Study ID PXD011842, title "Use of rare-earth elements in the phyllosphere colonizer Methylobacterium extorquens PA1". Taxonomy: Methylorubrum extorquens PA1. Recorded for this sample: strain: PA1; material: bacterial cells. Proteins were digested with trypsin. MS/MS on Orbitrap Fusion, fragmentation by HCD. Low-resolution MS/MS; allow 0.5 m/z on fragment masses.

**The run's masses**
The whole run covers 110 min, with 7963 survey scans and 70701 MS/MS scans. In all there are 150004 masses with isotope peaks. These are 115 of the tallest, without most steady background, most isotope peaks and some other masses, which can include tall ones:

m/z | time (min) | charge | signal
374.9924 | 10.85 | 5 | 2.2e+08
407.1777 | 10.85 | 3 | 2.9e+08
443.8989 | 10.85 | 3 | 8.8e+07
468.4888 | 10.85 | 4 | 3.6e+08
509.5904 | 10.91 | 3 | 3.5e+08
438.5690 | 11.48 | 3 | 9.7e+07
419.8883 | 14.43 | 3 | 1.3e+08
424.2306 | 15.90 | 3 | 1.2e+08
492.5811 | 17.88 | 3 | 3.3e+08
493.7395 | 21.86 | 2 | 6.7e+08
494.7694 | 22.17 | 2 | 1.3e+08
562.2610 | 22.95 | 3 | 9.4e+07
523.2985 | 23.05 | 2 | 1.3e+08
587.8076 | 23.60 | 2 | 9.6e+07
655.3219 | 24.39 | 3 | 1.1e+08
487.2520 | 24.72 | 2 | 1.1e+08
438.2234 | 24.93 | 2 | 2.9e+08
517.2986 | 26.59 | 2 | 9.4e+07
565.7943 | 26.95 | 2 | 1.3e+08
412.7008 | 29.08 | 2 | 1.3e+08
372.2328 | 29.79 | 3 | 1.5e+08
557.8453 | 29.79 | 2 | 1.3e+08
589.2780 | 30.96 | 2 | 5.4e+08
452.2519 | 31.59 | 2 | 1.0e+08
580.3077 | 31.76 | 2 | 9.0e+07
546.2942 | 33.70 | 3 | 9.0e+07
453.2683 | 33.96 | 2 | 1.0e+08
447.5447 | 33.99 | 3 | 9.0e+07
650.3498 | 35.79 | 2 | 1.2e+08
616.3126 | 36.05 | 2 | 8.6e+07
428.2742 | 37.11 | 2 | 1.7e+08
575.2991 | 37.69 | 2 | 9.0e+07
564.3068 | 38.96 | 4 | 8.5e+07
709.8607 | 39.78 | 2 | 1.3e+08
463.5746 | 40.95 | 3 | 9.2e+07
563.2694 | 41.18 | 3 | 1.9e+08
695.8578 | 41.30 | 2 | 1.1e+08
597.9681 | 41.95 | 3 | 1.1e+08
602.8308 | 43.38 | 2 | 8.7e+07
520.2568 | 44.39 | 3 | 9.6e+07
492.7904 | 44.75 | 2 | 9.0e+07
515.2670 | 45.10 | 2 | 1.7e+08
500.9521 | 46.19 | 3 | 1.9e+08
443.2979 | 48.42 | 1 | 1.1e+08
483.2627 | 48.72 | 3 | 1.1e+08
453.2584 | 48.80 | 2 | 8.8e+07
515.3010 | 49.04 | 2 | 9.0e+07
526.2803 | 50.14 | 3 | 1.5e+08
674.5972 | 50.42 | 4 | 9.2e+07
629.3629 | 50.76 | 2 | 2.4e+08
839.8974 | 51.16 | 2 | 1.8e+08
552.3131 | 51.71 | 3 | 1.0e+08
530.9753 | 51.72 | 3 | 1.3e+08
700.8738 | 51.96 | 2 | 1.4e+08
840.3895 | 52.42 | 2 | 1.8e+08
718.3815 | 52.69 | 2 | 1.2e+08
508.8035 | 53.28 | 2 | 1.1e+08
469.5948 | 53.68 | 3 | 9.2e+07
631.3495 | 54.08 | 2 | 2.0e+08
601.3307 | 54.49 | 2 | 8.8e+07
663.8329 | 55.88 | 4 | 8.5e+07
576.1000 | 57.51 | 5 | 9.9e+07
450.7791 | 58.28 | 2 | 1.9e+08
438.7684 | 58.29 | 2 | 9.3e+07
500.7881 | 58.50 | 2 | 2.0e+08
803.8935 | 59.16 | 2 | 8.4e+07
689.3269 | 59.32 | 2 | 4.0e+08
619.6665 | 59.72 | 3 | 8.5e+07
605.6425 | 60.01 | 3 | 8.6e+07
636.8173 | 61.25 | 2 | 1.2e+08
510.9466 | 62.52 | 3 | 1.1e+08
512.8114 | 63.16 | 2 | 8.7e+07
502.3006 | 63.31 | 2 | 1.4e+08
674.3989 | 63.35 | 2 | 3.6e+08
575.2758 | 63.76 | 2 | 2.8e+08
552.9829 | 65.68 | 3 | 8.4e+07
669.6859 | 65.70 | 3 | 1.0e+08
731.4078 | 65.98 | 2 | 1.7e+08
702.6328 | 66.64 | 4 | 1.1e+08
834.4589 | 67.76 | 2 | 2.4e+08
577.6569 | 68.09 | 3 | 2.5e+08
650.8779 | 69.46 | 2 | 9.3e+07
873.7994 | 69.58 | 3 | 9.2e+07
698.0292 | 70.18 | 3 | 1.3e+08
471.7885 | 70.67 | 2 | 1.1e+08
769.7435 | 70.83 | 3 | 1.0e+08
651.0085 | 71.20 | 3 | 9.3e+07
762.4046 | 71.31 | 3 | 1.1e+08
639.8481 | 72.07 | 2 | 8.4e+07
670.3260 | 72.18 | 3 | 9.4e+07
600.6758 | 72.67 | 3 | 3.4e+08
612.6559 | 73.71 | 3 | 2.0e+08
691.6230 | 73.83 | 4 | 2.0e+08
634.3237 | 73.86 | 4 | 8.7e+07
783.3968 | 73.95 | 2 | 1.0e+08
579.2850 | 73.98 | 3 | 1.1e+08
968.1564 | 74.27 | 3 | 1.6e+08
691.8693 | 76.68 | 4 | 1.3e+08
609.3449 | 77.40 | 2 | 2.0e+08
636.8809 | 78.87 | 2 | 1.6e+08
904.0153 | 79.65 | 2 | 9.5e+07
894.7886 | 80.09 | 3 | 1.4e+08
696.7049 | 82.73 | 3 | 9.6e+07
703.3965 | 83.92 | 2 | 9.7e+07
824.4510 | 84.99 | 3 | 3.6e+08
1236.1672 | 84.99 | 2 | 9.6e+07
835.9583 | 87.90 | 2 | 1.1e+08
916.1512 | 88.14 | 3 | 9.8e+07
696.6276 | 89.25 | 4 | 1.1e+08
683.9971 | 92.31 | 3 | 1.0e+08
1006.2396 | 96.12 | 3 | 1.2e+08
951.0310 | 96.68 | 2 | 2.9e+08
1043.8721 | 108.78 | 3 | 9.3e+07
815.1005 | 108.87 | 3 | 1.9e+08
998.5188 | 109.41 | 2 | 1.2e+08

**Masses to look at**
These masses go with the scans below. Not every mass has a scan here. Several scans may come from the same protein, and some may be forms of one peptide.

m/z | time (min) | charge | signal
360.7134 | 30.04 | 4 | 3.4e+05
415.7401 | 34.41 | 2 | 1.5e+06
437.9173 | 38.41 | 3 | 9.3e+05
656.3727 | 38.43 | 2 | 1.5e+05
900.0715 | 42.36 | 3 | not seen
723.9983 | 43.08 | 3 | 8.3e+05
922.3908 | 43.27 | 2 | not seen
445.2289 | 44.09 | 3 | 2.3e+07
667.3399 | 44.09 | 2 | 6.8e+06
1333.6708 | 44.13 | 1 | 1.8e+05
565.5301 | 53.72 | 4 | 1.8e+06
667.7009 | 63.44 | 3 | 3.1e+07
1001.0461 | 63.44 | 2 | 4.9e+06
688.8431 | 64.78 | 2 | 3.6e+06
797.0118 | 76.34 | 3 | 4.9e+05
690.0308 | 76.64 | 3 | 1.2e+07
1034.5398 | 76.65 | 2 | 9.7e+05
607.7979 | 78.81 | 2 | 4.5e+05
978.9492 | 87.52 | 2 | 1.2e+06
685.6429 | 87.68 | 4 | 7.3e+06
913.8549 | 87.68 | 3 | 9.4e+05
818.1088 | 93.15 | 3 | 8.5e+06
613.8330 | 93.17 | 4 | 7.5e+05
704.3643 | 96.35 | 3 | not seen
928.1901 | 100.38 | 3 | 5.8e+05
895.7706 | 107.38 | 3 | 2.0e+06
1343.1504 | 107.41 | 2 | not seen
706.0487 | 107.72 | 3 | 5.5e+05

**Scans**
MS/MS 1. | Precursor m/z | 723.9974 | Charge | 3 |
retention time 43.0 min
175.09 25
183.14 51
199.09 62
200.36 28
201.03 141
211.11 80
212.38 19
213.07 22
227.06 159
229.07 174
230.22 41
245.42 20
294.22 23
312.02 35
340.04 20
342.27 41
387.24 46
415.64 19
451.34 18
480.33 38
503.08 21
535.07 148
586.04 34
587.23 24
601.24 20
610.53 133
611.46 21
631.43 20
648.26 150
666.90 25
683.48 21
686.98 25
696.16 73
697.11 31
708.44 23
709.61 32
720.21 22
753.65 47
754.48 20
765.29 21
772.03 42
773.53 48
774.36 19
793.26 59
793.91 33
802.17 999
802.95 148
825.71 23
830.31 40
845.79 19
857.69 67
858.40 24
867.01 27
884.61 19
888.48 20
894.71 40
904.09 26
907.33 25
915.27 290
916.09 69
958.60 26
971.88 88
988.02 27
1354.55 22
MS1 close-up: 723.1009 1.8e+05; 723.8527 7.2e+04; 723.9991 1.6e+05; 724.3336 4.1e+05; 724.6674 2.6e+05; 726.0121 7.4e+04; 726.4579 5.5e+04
Interpreted peaks:
- 175.09: y1
- 201.03: a2
- 211.11: b2-H2O
- 229.07: b2
- 294.22: y6 2+
- 342.27: b3
- 387.24: y8 2+
- 535.07: y15 3+
- 610.53: y17 3+
- 631.43: y12 2+
- 648.26: y18 3+
- 753.65: y14 2+
- 773.53: y8
- 774.36: y8 M+1
- 802.17: y15 2+
- 888.48: y9
- 915.27: y17 2+
- 971.88: y18 2+
Hits: {"EVLPEPDEEDEDGEGGKGLR": "very high"}

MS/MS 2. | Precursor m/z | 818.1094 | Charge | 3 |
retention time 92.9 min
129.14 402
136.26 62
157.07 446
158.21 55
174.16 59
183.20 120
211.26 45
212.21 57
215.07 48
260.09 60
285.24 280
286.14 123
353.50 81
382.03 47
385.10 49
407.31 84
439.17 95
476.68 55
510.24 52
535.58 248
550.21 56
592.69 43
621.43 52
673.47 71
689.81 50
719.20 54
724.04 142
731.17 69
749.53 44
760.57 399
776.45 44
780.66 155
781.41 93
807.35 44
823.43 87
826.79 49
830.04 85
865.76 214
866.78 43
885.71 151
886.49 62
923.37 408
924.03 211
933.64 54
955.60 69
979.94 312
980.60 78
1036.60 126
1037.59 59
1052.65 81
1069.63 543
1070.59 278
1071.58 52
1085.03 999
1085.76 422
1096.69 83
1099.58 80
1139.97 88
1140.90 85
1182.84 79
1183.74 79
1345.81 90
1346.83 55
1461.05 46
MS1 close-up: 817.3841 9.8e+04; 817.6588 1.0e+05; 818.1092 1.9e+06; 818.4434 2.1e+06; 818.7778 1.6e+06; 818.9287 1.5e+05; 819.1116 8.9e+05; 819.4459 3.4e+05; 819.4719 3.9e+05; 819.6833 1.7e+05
Interpreted peaks:
- 129.14: a2 or y1-H2O
- 136.26: immonium Y
- 157.07: b2
- 285.24: b3
- 535.58: y10 2+
- 673.47: y12 2+
- 731.17: y13 2+
- 780.66: y14 2+
- 830.04: y15 2+
- 865.76: y16 2+
- 885.71: y8
- 923.37: y17 2+
- 955.60: y9-NH3
- 979.94: y18 2+
- 1052.65: y10-NH3
- 1069.63: y10
- 1070.59: y10 M+1
- 1085.03: y20 2+
- 1182.84: y11
- 1345.81: y12
- 1346.83: y12 M+1
Hits: {"GVQPLLDAVVDYLPSPADRGEIK": "very high"}

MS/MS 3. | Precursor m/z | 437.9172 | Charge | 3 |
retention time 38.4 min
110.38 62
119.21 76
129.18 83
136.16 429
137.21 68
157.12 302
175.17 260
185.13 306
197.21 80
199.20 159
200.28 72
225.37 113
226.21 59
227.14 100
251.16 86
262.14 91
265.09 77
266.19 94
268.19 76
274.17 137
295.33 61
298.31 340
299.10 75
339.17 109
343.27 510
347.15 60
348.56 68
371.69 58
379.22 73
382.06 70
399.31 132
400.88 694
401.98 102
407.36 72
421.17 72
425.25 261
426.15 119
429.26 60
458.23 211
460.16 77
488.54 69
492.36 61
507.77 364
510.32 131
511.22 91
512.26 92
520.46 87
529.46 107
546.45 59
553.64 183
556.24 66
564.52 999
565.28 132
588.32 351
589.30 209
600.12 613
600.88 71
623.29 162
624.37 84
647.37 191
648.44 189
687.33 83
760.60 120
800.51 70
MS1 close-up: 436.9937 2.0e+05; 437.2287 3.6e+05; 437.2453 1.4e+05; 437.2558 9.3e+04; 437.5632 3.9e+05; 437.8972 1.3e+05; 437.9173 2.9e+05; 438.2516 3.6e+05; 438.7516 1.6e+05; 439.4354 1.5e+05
Interpreted peaks:
- 157.12: a2 or y1-H2O
- 175.17: y1
- 185.13: b2
- 298.31: b3
- 339.17: y9 3+
- 343.27: y6 2+
- 379.22: b4-H2O
- 400.88: y7 2+
- 458.23: y8 2+
- 507.77: y9 2+
- 512.26: b5
- 529.46: y5
- 564.52: y10 2+
- 600.12: y11 2+
- 800.51: y7
Hits: {"LALVDDRPGVTR": "very high"}

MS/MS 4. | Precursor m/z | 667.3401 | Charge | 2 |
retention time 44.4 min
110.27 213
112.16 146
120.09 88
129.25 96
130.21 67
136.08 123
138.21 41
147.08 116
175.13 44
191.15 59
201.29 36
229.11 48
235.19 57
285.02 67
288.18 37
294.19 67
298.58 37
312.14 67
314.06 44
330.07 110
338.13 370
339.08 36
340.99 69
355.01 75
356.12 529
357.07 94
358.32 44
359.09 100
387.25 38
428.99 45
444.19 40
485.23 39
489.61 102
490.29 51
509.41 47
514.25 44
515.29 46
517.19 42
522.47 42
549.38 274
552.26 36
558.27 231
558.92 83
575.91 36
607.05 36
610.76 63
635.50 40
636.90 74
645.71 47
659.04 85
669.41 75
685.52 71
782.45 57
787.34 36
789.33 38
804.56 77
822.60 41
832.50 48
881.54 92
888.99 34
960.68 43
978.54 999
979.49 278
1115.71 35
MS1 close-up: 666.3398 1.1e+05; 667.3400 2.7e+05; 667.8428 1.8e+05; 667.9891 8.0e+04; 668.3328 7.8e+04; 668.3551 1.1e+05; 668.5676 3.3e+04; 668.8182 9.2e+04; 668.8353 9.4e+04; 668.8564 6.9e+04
Interpreted peaks:
- 110.27: immonium H
- 120.09: immonium F
- 129.25: y1-H2O
- 147.08: y1
- 191.15: a2
- 294.19: y2
- 338.13: b3-H2O
- 356.12: b3
- 357.07: b3 M+1
- 489.61: y9 2+
- 509.41: y5
- 549.38: y10-H2O 2+
- 552.26: b5
- 558.27: y10 2+
- 669.41: y6
- 782.45: y7
- 881.54: y8
- 978.54: y9
- 979.49: y9 M+1
- 1115.71: y10
Hits: {"AFHPVLC[Carbamidomethyl]GSAFK": "very high"}

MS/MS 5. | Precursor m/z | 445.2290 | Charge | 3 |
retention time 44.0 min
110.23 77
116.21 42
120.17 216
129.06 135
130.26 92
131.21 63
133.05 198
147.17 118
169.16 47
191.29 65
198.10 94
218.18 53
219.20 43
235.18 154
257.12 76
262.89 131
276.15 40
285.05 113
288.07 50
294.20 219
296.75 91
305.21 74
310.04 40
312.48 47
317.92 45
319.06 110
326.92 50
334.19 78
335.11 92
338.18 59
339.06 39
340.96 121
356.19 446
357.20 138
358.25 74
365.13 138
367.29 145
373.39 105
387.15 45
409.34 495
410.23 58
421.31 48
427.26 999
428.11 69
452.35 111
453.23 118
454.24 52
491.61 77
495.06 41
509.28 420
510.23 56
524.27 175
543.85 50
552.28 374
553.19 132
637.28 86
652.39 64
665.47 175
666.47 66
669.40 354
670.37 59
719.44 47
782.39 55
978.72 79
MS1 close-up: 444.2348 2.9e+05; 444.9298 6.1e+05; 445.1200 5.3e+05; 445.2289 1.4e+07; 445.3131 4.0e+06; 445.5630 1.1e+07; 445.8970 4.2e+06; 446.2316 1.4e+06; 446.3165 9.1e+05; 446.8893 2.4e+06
The same neutral mass as scan 4, at another charge and at about the same time. The peaks in common include that scan's b3, b5, y1, y2, y5, y6 and y7.
Interpreted peaks:
- 120.17: immonium F
- 129.06: y1-H2O
- 147.17: y1
- 276.15: y2-H2O
- 294.20: y2
- 335.11: y6 2+
- 338.18: b3-H2O
- 356.19: b3
- 357.20: b3 M+1
- 365.13: y3
- 452.35: y4
- 453.23: b4
- 509.28: y5
- 510.23: y5 M+1
- 524.27: a5
- 552.28: b5
- 553.19: b5 M+1
- 665.47: b6
- 666.47: b6 M+1
- 669.40: y6
- 670.37: y6 M+1
- 782.39: y7
Hits: {"AFHPVLC[Carbamidomethyl]GSAFK": "very high"}

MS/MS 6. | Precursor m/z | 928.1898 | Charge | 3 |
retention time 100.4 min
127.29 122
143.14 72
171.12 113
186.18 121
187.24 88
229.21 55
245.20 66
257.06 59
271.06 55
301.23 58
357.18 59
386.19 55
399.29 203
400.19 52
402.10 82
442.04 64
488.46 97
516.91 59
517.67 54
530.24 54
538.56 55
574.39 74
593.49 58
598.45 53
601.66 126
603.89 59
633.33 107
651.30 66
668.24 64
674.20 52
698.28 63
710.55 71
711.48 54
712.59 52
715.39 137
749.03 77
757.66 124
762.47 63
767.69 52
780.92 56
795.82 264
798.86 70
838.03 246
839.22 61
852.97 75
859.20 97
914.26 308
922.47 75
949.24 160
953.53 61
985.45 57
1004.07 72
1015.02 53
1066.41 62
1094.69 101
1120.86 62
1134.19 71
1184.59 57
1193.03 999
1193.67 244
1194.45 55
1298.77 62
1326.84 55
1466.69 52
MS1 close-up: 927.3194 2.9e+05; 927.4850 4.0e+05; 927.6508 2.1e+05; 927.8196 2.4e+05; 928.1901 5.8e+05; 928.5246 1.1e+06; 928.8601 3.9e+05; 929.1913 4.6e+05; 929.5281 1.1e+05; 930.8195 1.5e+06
Interpreted peaks: none made
Hits: no confident match

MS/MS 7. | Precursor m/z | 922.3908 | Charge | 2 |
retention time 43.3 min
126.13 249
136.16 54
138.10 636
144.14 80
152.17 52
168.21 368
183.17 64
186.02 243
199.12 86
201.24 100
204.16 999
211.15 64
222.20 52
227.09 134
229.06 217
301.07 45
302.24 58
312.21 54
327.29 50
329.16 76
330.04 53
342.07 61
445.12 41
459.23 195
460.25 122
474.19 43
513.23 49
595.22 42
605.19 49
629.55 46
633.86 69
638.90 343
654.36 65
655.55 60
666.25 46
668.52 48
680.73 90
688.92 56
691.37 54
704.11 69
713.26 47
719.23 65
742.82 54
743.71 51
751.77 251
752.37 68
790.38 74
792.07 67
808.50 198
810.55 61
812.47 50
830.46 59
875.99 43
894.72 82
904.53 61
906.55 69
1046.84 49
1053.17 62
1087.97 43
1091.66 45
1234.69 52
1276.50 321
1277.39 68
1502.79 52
Against scan 1, the neutral mass is about 326.20 Da lighter. Recurring here: scan 1's b2 and b3. Moved by the same mass, divided by the ion's charge: scan 1's y15 2+ to 638.90 (y12 2+ here), y17 2+ to 751.77 (y14 2+ here), y18 2+ to 808.50 (y15 2+ here).
Interpreted peaks:
- 186.02: y2-H2O
- 201.24: a2
- 204.16: y2
- 211.15: b2-H2O
- 229.06: b2
- 342.07: b3
- 459.23: y9-H2O 2+
- 638.90: y12 2+
- 691.37: y7
- 751.77: y14 2+
- 752.37: a7
- 808.50: y15 2+
- 1276.50: y12
- 1277.39: y12 M+1
Hits: {"EVLPEPDEEDEDGEGGK": "high"}

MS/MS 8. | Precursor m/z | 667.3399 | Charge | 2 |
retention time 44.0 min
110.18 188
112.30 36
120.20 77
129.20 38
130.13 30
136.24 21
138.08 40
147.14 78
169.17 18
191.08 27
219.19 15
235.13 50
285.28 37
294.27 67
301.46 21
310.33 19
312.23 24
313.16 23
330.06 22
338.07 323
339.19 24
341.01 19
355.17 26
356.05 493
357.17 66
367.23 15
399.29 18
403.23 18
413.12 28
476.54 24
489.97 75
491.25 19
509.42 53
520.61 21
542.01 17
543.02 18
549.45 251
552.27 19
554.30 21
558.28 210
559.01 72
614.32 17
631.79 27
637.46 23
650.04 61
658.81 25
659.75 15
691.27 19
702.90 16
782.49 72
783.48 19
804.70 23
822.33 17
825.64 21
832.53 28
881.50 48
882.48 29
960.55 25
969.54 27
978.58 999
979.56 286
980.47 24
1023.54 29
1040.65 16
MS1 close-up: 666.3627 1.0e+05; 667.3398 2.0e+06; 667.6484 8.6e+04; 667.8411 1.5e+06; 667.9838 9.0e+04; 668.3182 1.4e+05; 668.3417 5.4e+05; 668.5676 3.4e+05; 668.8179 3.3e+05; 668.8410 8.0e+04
Same neutral mass as scan 5, in a different charge state and at about the same time. Shared peaks include that scan's b3, y1, y2, y5 and y7.
Interpreted peaks:
- 110.18: immonium H
- 120.20: immonium F
- 129.20: y1-H2O
- 147.14: y1
- 191.08: a2
- 219.19: b2
- 294.27: y2
- 338.07: b3-H2O
- 356.05: b3
- 357.17: b3 M+1
- 489.97: y9 2+
- 509.42: y5
- 549.45: y10-H2O 2+
- 558.28: y10 2+
- 637.46: a6
- 782.49: y7
- 783.48: y7 M+1
- 881.50: y8
- 882.48: b8
- 960.55: y9-H2O
- 969.54: b9
- 978.58: y9
- 979.56: y9 M+1
Hits: {"AFHPVLC[Carbamidomethyl]GSAFK": "very high"}

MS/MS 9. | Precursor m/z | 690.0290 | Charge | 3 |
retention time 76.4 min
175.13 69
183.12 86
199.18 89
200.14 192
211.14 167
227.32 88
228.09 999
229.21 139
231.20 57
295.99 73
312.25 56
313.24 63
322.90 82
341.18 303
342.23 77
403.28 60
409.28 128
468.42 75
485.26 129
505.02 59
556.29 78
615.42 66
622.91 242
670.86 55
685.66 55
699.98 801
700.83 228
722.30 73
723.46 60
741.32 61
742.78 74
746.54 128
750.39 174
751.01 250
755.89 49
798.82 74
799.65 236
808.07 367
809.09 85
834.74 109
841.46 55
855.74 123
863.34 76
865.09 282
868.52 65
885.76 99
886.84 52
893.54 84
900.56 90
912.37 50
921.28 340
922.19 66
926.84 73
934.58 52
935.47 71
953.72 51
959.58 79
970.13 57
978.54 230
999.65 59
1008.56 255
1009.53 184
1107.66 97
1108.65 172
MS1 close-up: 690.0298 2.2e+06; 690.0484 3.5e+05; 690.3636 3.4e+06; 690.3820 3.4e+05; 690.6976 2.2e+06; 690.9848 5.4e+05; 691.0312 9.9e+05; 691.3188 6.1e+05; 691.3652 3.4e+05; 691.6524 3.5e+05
Interpreted peaks:
- 175.13: y1
- 200.14: a2
- 211.14: b2-NH3
- 228.09: b2
- 313.24: a3
- 341.18: b3
- 403.28: y3
- 505.02: y8 2+
- 622.91: y10 2+
- 699.98: y12 2+
- 746.54: y6
- 750.39: y13 2+ or b7-NH3
- 808.07: y14 2+
- 893.54: y7
- 921.28: y16 2+
- 1008.56: y8
- 1009.53: y8 M+1
- 1107.66: y9
Hits: {"LNIIDTPGHVDFTIEVER": "very high"}

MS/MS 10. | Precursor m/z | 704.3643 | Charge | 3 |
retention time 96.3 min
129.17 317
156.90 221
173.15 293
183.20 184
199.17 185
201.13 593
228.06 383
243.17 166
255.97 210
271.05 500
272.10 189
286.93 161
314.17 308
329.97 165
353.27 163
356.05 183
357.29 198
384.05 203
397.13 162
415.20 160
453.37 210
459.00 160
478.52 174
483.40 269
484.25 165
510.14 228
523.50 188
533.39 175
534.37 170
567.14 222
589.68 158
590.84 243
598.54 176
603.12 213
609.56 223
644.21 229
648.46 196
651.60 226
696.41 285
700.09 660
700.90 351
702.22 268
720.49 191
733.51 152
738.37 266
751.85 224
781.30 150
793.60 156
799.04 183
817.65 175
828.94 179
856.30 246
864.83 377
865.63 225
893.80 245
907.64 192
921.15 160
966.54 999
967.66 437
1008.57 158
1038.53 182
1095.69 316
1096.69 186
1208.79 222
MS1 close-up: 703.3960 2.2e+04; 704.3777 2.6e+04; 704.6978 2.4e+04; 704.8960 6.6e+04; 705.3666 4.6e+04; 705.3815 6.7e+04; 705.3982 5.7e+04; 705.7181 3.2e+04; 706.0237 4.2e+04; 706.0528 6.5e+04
Interpreted peaks:
- 129.17: a1
- 243.17: a2
- 271.05: b2
- 384.05: b3
- 651.60: y11 2+
- 696.41: b6-NH3
- 700.09: y12 2+
- 864.83: y15 2+
- 921.15: y16 2+
- 1008.57: y8
Hits: {"[Carbamyl]-LNIIDTPGHVDFTIEVER": "very low"}

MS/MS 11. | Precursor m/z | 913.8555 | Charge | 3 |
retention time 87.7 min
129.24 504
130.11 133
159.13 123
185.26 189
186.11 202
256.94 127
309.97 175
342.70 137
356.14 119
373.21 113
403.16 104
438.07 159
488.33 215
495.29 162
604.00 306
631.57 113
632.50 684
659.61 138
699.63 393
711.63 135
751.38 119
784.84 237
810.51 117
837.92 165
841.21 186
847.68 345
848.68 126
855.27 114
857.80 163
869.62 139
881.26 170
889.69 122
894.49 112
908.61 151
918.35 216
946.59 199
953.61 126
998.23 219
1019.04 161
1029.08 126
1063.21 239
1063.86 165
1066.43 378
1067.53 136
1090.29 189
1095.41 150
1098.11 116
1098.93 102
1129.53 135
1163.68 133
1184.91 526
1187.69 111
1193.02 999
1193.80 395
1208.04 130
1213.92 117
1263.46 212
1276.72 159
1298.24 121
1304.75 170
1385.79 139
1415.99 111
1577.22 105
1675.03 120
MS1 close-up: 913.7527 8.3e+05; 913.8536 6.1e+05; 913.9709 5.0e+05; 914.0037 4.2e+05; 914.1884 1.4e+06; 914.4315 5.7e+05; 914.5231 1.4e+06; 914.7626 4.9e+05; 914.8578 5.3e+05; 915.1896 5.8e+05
Interpreted peaks:
- 129.24: y1-H2O
- 356.14: b4
- 373.21: y3
- 488.33: y4
- 604.00: y11 2+
- 837.92: y16 2+
- 894.49: y17 2+
- 953.61: b9
- 1066.43: b10
- 1067.53: b10 M+1
- 1163.68: b11
- 1193.02: y22 2+
- 1276.72: b12
Hits: {"VAGKPVC[Carbamidomethyl]LQLPIGAESSFKGVIDLIK": "high"}

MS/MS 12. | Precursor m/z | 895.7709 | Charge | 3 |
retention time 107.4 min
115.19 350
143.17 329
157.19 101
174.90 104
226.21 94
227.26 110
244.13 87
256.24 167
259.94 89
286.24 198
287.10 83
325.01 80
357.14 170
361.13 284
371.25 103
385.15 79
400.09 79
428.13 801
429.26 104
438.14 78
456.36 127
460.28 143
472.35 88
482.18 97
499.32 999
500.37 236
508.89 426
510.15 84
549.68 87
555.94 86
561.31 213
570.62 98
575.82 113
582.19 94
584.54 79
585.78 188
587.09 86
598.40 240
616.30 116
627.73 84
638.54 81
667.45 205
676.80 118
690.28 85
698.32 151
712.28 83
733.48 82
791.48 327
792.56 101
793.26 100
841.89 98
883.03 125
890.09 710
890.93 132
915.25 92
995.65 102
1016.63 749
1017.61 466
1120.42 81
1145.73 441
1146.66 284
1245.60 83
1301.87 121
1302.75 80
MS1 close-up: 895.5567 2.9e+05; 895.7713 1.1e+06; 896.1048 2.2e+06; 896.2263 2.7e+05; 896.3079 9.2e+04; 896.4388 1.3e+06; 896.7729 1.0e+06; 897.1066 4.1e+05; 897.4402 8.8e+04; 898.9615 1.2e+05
Interpreted peaks:
- 115.19: a1
- 143.17: b1
- 157.19: y1-H2O
- 256.24: b2
- 361.13: y2
- 371.25: b3
- 428.13: b4
- 429.26: b4 M+1
- 460.28: y3
- 499.32: b5
- 500.37: b5 M+1
- 508.89: y8 2+
- 561.31: y4
- 598.40: b6
- 690.28: y5
- 791.48: y6
- 792.56: y6 M+1
- 890.09: precursor-H2O 3+
- 915.25: y16 2+
- 1016.63: y8
- 1017.61: y8 M+1
- 1145.73: y9
- 1146.66: y9 M+1
Hits: {"[Carbamyl]-VLDGAVC[Carbamidomethyl]VLDGNQGVEPQTETVWR": "high"}

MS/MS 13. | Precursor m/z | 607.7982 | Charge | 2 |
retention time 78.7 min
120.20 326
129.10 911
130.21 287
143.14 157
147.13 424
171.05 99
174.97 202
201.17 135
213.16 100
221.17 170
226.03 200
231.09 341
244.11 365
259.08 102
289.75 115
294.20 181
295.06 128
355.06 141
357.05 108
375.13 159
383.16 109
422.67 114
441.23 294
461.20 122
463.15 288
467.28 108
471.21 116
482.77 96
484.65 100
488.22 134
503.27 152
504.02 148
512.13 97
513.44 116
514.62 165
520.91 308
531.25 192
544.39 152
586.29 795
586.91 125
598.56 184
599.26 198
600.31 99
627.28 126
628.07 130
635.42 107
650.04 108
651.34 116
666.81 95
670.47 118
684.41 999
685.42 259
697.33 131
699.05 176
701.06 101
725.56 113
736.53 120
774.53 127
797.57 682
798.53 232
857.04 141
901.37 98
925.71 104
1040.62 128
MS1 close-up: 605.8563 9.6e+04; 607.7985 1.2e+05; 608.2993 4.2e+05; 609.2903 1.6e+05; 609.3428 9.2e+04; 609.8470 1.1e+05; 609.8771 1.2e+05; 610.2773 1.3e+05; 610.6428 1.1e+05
Interpreted peaks:
- 120.20: immonium F
- 129.10: y1-H2O
- 147.13: y1
- 174.97: b1
- 294.20: y2
- 441.23: y3
- 503.27: a4
- 520.91: y9 2+
- 531.25: b4
- 627.28: y5
- 684.41: y6
- 685.42: y6 M+1
- 797.57: y7
- 798.53: y7 M+1
- 1040.62: y9
Hits: {"[Carbamyl]-MDKIGADFFK": "high"}

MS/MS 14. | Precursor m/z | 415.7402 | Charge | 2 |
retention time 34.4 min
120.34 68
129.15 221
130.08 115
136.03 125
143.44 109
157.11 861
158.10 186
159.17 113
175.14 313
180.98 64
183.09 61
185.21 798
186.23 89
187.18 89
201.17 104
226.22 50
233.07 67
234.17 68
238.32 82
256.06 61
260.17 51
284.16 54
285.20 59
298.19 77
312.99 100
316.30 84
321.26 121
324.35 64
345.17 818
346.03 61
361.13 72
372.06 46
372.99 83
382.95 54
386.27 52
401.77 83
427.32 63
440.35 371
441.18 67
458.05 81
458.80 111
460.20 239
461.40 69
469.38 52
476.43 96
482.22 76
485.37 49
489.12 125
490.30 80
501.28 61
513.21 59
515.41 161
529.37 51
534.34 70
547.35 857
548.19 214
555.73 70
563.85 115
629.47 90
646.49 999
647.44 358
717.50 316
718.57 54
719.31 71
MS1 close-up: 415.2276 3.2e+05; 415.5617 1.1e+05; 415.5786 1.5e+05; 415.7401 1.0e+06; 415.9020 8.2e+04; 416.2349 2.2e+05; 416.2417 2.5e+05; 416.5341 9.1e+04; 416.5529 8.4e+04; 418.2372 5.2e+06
Interpreted peaks:
- 157.11: a2
- 175.14: y1
- 185.21: b2
- 284.16: b3
- 345.17: y3
- 460.20: y4
- 529.37: y5-H2O
- 547.35: y5
- 548.19: y5 M+1
- 629.47: y6-NH3
- 646.49: y6
- 647.44: y6 M+1
- 717.50: y7
- 718.57: y7 M+1
Hits: {"LAVSDGLR": "very high"}

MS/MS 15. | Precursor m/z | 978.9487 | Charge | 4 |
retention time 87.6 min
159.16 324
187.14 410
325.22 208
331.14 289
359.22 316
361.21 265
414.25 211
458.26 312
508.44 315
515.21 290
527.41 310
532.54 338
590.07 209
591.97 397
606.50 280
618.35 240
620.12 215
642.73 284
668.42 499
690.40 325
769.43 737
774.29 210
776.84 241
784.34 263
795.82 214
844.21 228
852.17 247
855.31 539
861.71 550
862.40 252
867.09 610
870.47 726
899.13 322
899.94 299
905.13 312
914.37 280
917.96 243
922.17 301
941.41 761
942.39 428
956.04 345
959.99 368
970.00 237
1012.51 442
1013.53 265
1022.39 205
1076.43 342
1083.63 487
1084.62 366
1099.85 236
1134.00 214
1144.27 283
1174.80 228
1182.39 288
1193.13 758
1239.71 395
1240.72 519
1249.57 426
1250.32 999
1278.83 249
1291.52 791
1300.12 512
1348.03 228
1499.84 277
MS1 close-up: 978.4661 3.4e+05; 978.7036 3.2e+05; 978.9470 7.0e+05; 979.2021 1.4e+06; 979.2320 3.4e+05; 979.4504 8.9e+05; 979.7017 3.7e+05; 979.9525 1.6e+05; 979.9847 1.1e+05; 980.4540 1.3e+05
Interpreted peaks:
- 159.16: immonium W
- 361.21: y2
- 508.44: y3
- 606.50: b12 2+
- 668.42: y4
- 769.43: y5
- 795.82: y20 3+
- 870.47: y6
- 905.13: b24 3+
- 941.41: y7
- 942.39: y7 M+1
- 1012.51: y8
- 1013.53: y8 M+1
- 1022.39: b18 2+
- 1083.63: y28 3+
- 1193.13: y20 2+
- 1250.32: b22 2+
Hits: {"IGEVHEGAATMDWMEQEQER[Deamidated]GITITSAATTC[Carbamidomethyl]FWR": "low", "IGEVHEGAATMDWMEQEQERGITITSAATTC[Carbamidomethyl]FWR picked at isotope +1": "very low", "IGEVHEGAATMDWMEQ[Deamidated]EQERGITITSAATTC[Carbamidomethyl]FWR": "very low", "IGEVHEGAATMDWMEQEQ[Deamidated]ERGITITSAATTC[Carbamidomethyl]FWR": "very low"}

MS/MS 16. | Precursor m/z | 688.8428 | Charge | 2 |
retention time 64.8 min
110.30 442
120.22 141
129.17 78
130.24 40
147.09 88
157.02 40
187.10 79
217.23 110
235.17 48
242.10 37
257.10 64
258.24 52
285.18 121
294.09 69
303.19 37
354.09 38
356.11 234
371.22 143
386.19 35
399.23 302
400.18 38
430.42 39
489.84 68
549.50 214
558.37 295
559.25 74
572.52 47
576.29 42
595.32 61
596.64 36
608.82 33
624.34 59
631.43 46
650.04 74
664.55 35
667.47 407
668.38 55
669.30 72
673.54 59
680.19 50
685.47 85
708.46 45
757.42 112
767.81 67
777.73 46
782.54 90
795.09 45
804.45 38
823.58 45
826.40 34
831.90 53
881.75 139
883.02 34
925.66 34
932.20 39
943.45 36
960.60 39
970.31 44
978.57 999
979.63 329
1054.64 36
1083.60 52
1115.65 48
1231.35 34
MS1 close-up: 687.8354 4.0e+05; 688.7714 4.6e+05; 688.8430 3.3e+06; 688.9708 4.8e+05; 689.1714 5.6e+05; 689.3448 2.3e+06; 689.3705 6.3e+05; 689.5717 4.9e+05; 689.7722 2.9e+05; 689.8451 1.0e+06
Relative to scan 4, the neutral mass is about 43.01 Da heavier. Recurring here: scan 4's y2, y6, y7, y8, y9, y9 2+, y10 and y10 2+. Moved by the same mass: that scan's b3 to 399.23, b5 to 595.32.
Interpreted peaks:
- 110.30: immonium H
- 120.22: immonium F
- 129.17: y1-H2O
- 147.09: y1
- 294.09: y2
- 371.22: a3
- 399.23: b3
- 400.18: b3 M+1
- 489.84: y9 2+
- 549.50: y10-H2O 2+
- 558.37: y10 2+
- 595.32: b5
- 669.30: y6
- 708.46: b6
- 782.54: y7
- 881.75: y8
- 925.66: b8
- 960.60: y9-H2O
- 978.57: y9
- 979.63: y9 M+1
- 1083.60: b10
- 1115.65: y10
Hits: {"[Carbamyl]-AFHPVLC[Carbamidomethyl]GSAFK": "high"}

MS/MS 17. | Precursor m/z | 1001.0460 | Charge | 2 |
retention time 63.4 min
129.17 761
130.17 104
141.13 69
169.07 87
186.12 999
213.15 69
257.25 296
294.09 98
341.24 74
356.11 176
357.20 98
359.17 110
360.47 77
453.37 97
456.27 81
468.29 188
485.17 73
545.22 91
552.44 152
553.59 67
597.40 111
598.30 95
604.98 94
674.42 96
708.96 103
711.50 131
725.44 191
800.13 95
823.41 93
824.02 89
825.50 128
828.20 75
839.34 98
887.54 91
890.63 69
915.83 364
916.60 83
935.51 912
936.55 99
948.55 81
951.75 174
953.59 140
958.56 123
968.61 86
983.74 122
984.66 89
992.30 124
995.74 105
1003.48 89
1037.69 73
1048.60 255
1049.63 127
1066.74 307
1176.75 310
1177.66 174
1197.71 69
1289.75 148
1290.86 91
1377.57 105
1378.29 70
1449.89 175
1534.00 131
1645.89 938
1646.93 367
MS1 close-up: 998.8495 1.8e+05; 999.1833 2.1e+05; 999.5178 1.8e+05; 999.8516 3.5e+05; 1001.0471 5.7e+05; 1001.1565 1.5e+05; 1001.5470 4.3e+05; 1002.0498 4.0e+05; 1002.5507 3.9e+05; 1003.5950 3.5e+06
Relative to scan 11, the neutral mass is about 738.47 Da lighter. Recurring here: that scan's b9 and b10. Shifted by that mass, divided by the ion's charge: that scan's y22 2+ to 823.41 (y15 2+ here).
Interpreted peaks:
- 129.17: y1-H2O
- 294.09: y2
- 453.37: b5
- 468.29: y4
- 552.44: b6
- 553.59: b6 M+1
- 597.40: y5
- 725.44: y7
- 823.41: y15 2+
- 825.50: b8
- 887.54: y16 2+
- 915.83: y17 2+
- 935.51: y9
- 951.75: y18 2+
- 953.59: b9
- 992.30: precursor-H2O 2+
- 1048.60: y10
- 1066.74: b10
- 1176.75: y11
- 1177.66: y11 M+1
- 1289.75: y12
- 1290.86: y12 M+1
- 1449.89: y13
- 1534.00: b15
- 1645.89: y15
- 1646.93: y15 M+1
Hits: {"VAGKPVC[Carbamidomethyl]LQLPIGAESSFK": "very high"}

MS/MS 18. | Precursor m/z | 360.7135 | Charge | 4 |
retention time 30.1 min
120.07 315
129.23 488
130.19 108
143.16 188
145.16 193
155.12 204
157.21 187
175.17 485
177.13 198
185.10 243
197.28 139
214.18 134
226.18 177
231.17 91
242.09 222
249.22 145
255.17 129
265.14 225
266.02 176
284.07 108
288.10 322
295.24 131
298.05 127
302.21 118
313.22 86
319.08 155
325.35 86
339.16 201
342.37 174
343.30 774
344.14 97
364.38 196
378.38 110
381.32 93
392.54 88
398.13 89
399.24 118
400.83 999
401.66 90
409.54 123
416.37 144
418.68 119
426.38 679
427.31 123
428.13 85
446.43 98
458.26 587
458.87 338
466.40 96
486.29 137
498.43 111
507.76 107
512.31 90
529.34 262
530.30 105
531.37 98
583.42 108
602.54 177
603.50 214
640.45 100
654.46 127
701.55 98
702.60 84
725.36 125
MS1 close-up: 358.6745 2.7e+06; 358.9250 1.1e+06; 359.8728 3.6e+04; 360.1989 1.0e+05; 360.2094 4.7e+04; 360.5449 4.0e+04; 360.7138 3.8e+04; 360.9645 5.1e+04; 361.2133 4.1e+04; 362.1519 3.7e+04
Against scan 3, this peptide measures about 128.10 Da heavier. The peaks in common include scan 3's y1, y5, y6 2+, y7 2+, y8 2+ and y9 2+. Shifted by that mass: that scan's b2 to 313.22 (b3 here), b3 to 426.38 (b4 here), b5 to 640.45 (b6 here).
Interpreted peaks:
- 157.21: b3 2+ or y1-H2O
- 175.17: y1
- 242.09: b2
- 295.24: b3-H2O
- 313.22: b3
- 343.30: y6 2+
- 378.38: b7 2+
- 400.83: y7 2+
- 426.38: b4
- 427.31: b4 M+1
- 458.26: y8 2+
- 507.76: y9 2+
- 529.34: y5
- 530.30: y5 M+1
- 640.45: b6
Hits: {"KLALVDDRPGVTR": "very high"}

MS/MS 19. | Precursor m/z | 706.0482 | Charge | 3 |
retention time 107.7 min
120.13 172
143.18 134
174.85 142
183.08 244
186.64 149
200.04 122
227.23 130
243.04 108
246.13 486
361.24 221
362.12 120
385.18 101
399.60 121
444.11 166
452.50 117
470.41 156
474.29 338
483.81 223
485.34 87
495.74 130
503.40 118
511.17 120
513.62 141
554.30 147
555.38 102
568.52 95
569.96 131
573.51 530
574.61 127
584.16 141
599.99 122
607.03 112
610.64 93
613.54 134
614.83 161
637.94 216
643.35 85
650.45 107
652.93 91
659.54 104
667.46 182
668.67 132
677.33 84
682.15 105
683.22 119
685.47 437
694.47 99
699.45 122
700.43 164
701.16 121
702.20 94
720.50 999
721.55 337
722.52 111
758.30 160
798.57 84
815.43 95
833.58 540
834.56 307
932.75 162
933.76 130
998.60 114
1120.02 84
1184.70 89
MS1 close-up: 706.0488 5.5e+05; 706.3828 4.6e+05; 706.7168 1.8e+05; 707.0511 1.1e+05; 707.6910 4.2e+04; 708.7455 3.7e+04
Interpreted peaks:
- 120.13: immonium F
- 183.08: b2-NH3
- 200.04: b2
- 246.13: y2
- 361.24: y3
- 474.29: y4
- 554.30: b6-H2O
- 573.51: y5
- 574.61: y5 M+1
- 667.46: b7-H2O
- 685.47: b7
- 700.43: precursor-H2O 3+
- 720.50: y6
- 721.55: y6 M+1
- 798.57: b8
- 833.58: y7
- 834.56: y7 M+1
- 932.75: y8
- 998.60: b10
- 1184.70: b12
Hits: {"AQTEAAILEADAVLFVIDAR": "very high"}

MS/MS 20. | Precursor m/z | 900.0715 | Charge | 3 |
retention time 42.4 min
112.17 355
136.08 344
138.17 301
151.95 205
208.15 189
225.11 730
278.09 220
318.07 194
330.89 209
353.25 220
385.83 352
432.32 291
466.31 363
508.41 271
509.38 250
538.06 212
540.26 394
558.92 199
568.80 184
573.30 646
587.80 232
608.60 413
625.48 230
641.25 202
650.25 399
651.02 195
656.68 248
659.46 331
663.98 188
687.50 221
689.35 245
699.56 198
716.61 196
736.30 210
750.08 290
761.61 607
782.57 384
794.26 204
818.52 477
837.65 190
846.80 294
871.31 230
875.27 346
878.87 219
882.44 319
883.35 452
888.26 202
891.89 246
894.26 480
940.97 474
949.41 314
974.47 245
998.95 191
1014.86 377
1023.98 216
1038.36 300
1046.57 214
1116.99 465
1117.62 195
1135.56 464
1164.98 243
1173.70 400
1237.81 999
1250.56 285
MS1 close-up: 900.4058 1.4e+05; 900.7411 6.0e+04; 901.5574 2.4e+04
Interpreted peaks:
- 225.11: b2
- 353.25: b3
- 432.32: y3
- 466.31: b4
- 538.06: b10 2+
- 573.30: b11 2+
- 608.60: b12 2+
- 659.46: b13 2+
- 689.35: y5
- 782.57: b15 2+
- 818.52: y6
- 871.31: y22 3+
- 875.27: b16 2+
- 894.26: precursor-H2O 3+
- 940.97: b17 2+
- 949.41: y7
- 974.47: y16 2+
- 1023.98: y17 2+
- 1046.57: a10
- 1116.99: y19 2+
- 1135.56: y8
- 1173.70: y20 2+
- 1237.81: y21 2+
- 1250.56: y9
Hits: {"SHKIGEVHEGAATMDWMEQEQER": "very high"}

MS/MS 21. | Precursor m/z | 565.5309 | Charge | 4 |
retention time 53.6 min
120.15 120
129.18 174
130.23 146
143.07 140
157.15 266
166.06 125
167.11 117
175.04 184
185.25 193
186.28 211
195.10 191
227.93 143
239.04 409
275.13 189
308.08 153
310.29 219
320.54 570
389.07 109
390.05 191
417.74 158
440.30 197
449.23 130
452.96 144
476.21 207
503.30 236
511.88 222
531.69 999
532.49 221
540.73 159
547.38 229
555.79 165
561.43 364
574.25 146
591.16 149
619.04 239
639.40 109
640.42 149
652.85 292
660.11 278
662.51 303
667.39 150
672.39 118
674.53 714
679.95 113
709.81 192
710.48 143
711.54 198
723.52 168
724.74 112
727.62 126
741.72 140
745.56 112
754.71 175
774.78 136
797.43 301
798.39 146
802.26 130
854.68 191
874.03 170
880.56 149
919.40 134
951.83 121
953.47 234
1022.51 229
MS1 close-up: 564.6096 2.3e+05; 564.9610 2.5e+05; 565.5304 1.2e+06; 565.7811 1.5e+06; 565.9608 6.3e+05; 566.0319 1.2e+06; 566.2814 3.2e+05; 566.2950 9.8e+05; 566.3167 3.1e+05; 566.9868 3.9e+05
Interpreted peaks:
- 120.15: immonium F
- 239.04: b2
- 275.13: y3
- 310.29: b3
- 320.54: y6 2+
- 390.05: y4
- 503.30: y5
- 531.69: y14 3+
- 561.43: precursor-H2O 4+
- 640.42: y6
- 652.85: b11 2+
- 662.51: b17 3+
- 667.39: b6
- 674.53: y18 3+
- 711.54: y7
- 854.68: y15 2+
Hits: {"THAIEDYRNFGIMAHIDAGK": "very high"}

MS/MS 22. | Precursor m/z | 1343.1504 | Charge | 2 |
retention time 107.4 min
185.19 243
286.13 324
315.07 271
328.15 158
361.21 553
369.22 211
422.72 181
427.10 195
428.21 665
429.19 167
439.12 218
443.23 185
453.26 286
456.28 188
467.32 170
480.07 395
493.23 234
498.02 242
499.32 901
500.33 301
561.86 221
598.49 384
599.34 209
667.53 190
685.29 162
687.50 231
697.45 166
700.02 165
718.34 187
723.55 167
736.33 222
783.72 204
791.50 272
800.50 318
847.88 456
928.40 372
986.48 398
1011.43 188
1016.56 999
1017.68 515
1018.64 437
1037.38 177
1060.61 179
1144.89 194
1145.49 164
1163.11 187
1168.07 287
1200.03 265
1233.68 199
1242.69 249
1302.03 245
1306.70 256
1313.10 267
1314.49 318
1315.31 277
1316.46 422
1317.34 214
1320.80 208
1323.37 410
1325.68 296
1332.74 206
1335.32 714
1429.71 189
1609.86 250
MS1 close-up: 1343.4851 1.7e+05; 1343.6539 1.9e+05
Interpreted peaks:
- 361.21: y2
- 428.21: b4
- 429.19: b4 M+1
- 443.23: y3-NH3
- 499.32: b5
- 500.33: b5 M+1
- 598.49: b6
- 791.50: y6
- 1016.56: y8
- 1017.68: y8 M+1
- 1145.49: y9
- 1429.71: y12
Hits: {"[Carbamyl]-VLDGAVC[Carbamidomethyl]VLDGNQGVEPQTETVWR": "low"}

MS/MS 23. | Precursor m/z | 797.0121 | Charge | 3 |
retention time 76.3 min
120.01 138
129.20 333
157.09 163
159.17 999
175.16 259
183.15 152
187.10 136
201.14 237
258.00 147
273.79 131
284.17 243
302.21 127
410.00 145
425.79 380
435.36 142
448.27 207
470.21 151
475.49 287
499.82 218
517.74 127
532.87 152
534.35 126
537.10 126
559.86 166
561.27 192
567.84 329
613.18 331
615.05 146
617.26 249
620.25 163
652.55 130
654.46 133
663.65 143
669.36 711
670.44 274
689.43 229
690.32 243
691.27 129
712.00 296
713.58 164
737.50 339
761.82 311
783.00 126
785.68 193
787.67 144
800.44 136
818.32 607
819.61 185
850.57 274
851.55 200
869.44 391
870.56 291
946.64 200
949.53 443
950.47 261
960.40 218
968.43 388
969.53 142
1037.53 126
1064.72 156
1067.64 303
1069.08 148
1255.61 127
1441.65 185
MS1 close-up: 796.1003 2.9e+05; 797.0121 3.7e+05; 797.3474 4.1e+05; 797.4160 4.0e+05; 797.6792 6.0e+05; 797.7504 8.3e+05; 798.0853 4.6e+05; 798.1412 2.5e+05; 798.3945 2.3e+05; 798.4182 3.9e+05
Interpreted peaks:
- 129.20: a1
- 157.09: b1
- 159.17: immonium W
- 175.16: y1
- 410.00: y6 2+ or b8-H2O 2+
- 475.49: y7 2+
- 689.43: y5
- 690.32: b6-H2O
- 712.00: b13-H2O 2+
- 800.44: y6-H2O
- 818.32: y6
- 949.53: y7
- 950.47: y7 M+1
Hits: {"[Carbamyl]-IGEVHEGAATMDWMEQEQER": "very low"}

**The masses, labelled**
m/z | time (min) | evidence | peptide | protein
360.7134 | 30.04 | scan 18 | KLALVDDRPGVTR | engA
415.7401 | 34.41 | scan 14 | LAVSDGLR | engA
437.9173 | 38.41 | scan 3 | LALVDDRPGVTR | engA
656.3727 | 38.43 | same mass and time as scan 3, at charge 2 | LALVDDRPGVTR | engA
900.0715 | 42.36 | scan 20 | SHKIGEVHEGAATMDWMEQEQER | fusA
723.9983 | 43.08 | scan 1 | EVLPEPDEEDEDGEGGKGLR | engA
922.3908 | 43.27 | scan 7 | EVLPEPDEEDEDGEGGK | engA
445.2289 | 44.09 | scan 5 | AFHPVLC[Carbamidomethyl]GSAFK | fusA
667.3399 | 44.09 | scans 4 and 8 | AFHPVLC[Carbamidomethyl]GSAFK | fusA
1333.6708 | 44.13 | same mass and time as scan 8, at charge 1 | AFHPVLC[Carbamidomethyl]GSAFK | fusA
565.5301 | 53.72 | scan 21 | THAIEDYRNFGIMAHIDAGK | fusA
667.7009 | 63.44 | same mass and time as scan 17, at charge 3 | VAGKPVC[Carbamidomethyl]LQLPIGAESSFK | fusA
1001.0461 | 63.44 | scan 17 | VAGKPVC[Carbamidomethyl]LQLPIGAESSFK | fusA
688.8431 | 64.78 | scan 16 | [Carbamyl]-AFHPVLC[Carbamidomethyl]GSAFK | fusA
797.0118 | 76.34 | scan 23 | [Carbamyl]-IGEVHEGAATMDWMEQEQER (only a guess) | fusA, if the peptide is right
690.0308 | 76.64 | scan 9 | LNIIDTPGHVDFTIEVER | fusA
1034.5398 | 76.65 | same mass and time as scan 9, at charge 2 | LNIIDTPGHVDFTIEVER | fusA
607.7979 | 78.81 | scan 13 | [Carbamyl]-MDKIGADFFK | fusA
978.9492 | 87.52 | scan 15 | IGEVHEGAATMDWMEQEQER[Deamidated]GITITSAATTC[Carbamidomethyl]FWR (modification uncertain) | fusA
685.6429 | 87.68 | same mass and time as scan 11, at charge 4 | VAGKPVC[Carbamidomethyl]LQLPIGAESSFKGVIDLIK | fusA
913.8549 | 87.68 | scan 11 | VAGKPVC[Carbamidomethyl]LQLPIGAESSFKGVIDLIK | fusA
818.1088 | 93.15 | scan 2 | GVQPLLDAVVDYLPSPADRGEIK | fusA
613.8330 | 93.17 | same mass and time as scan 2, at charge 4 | GVQPLLDAVVDYLPSPADRGEIK | fusA
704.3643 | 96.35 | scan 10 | [Carbamyl]-LNIIDTPGHVDFTIEVER (only a guess) | fusA, if the peptide is right
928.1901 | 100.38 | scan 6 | unlabelled | -
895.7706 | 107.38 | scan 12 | [Carbamyl]-VLDGAVC[Carbamidomethyl]VLDGNQGVEPQTETVWR | fusA
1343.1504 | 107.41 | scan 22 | [Carbamyl]-VLDGAVC[Carbamidomethyl]VLDGNQGVEPQTETVWR (only a guess) | fusA, if the peptide is right
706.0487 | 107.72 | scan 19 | AQTEAAILEADAVLFVIDAR | engA

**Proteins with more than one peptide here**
- Scans 1, 3, 7, 14, 18 and 19: 6 peptides of GTPase Der (engA, A0A1S1P018, Methylorubrum extorquens). These scans cover residues 27-39, 75-94, 162-181 and 250-257 of its 446 residues.
- Scans 2, 4, 5, 8, 9, 11, 12, 13, 15, 16, 17, 20 and 21: 10 peptides of Elongation factor G (fusA, A9W4P8, Methylorubrum extorquens). These scans cover residues 4-23, 37-73, 77-94, 98-121, 137-146, 155-180, 253-264 and 267-289 of its 691 residues. Scans 10, 22 and 23 may belong here too.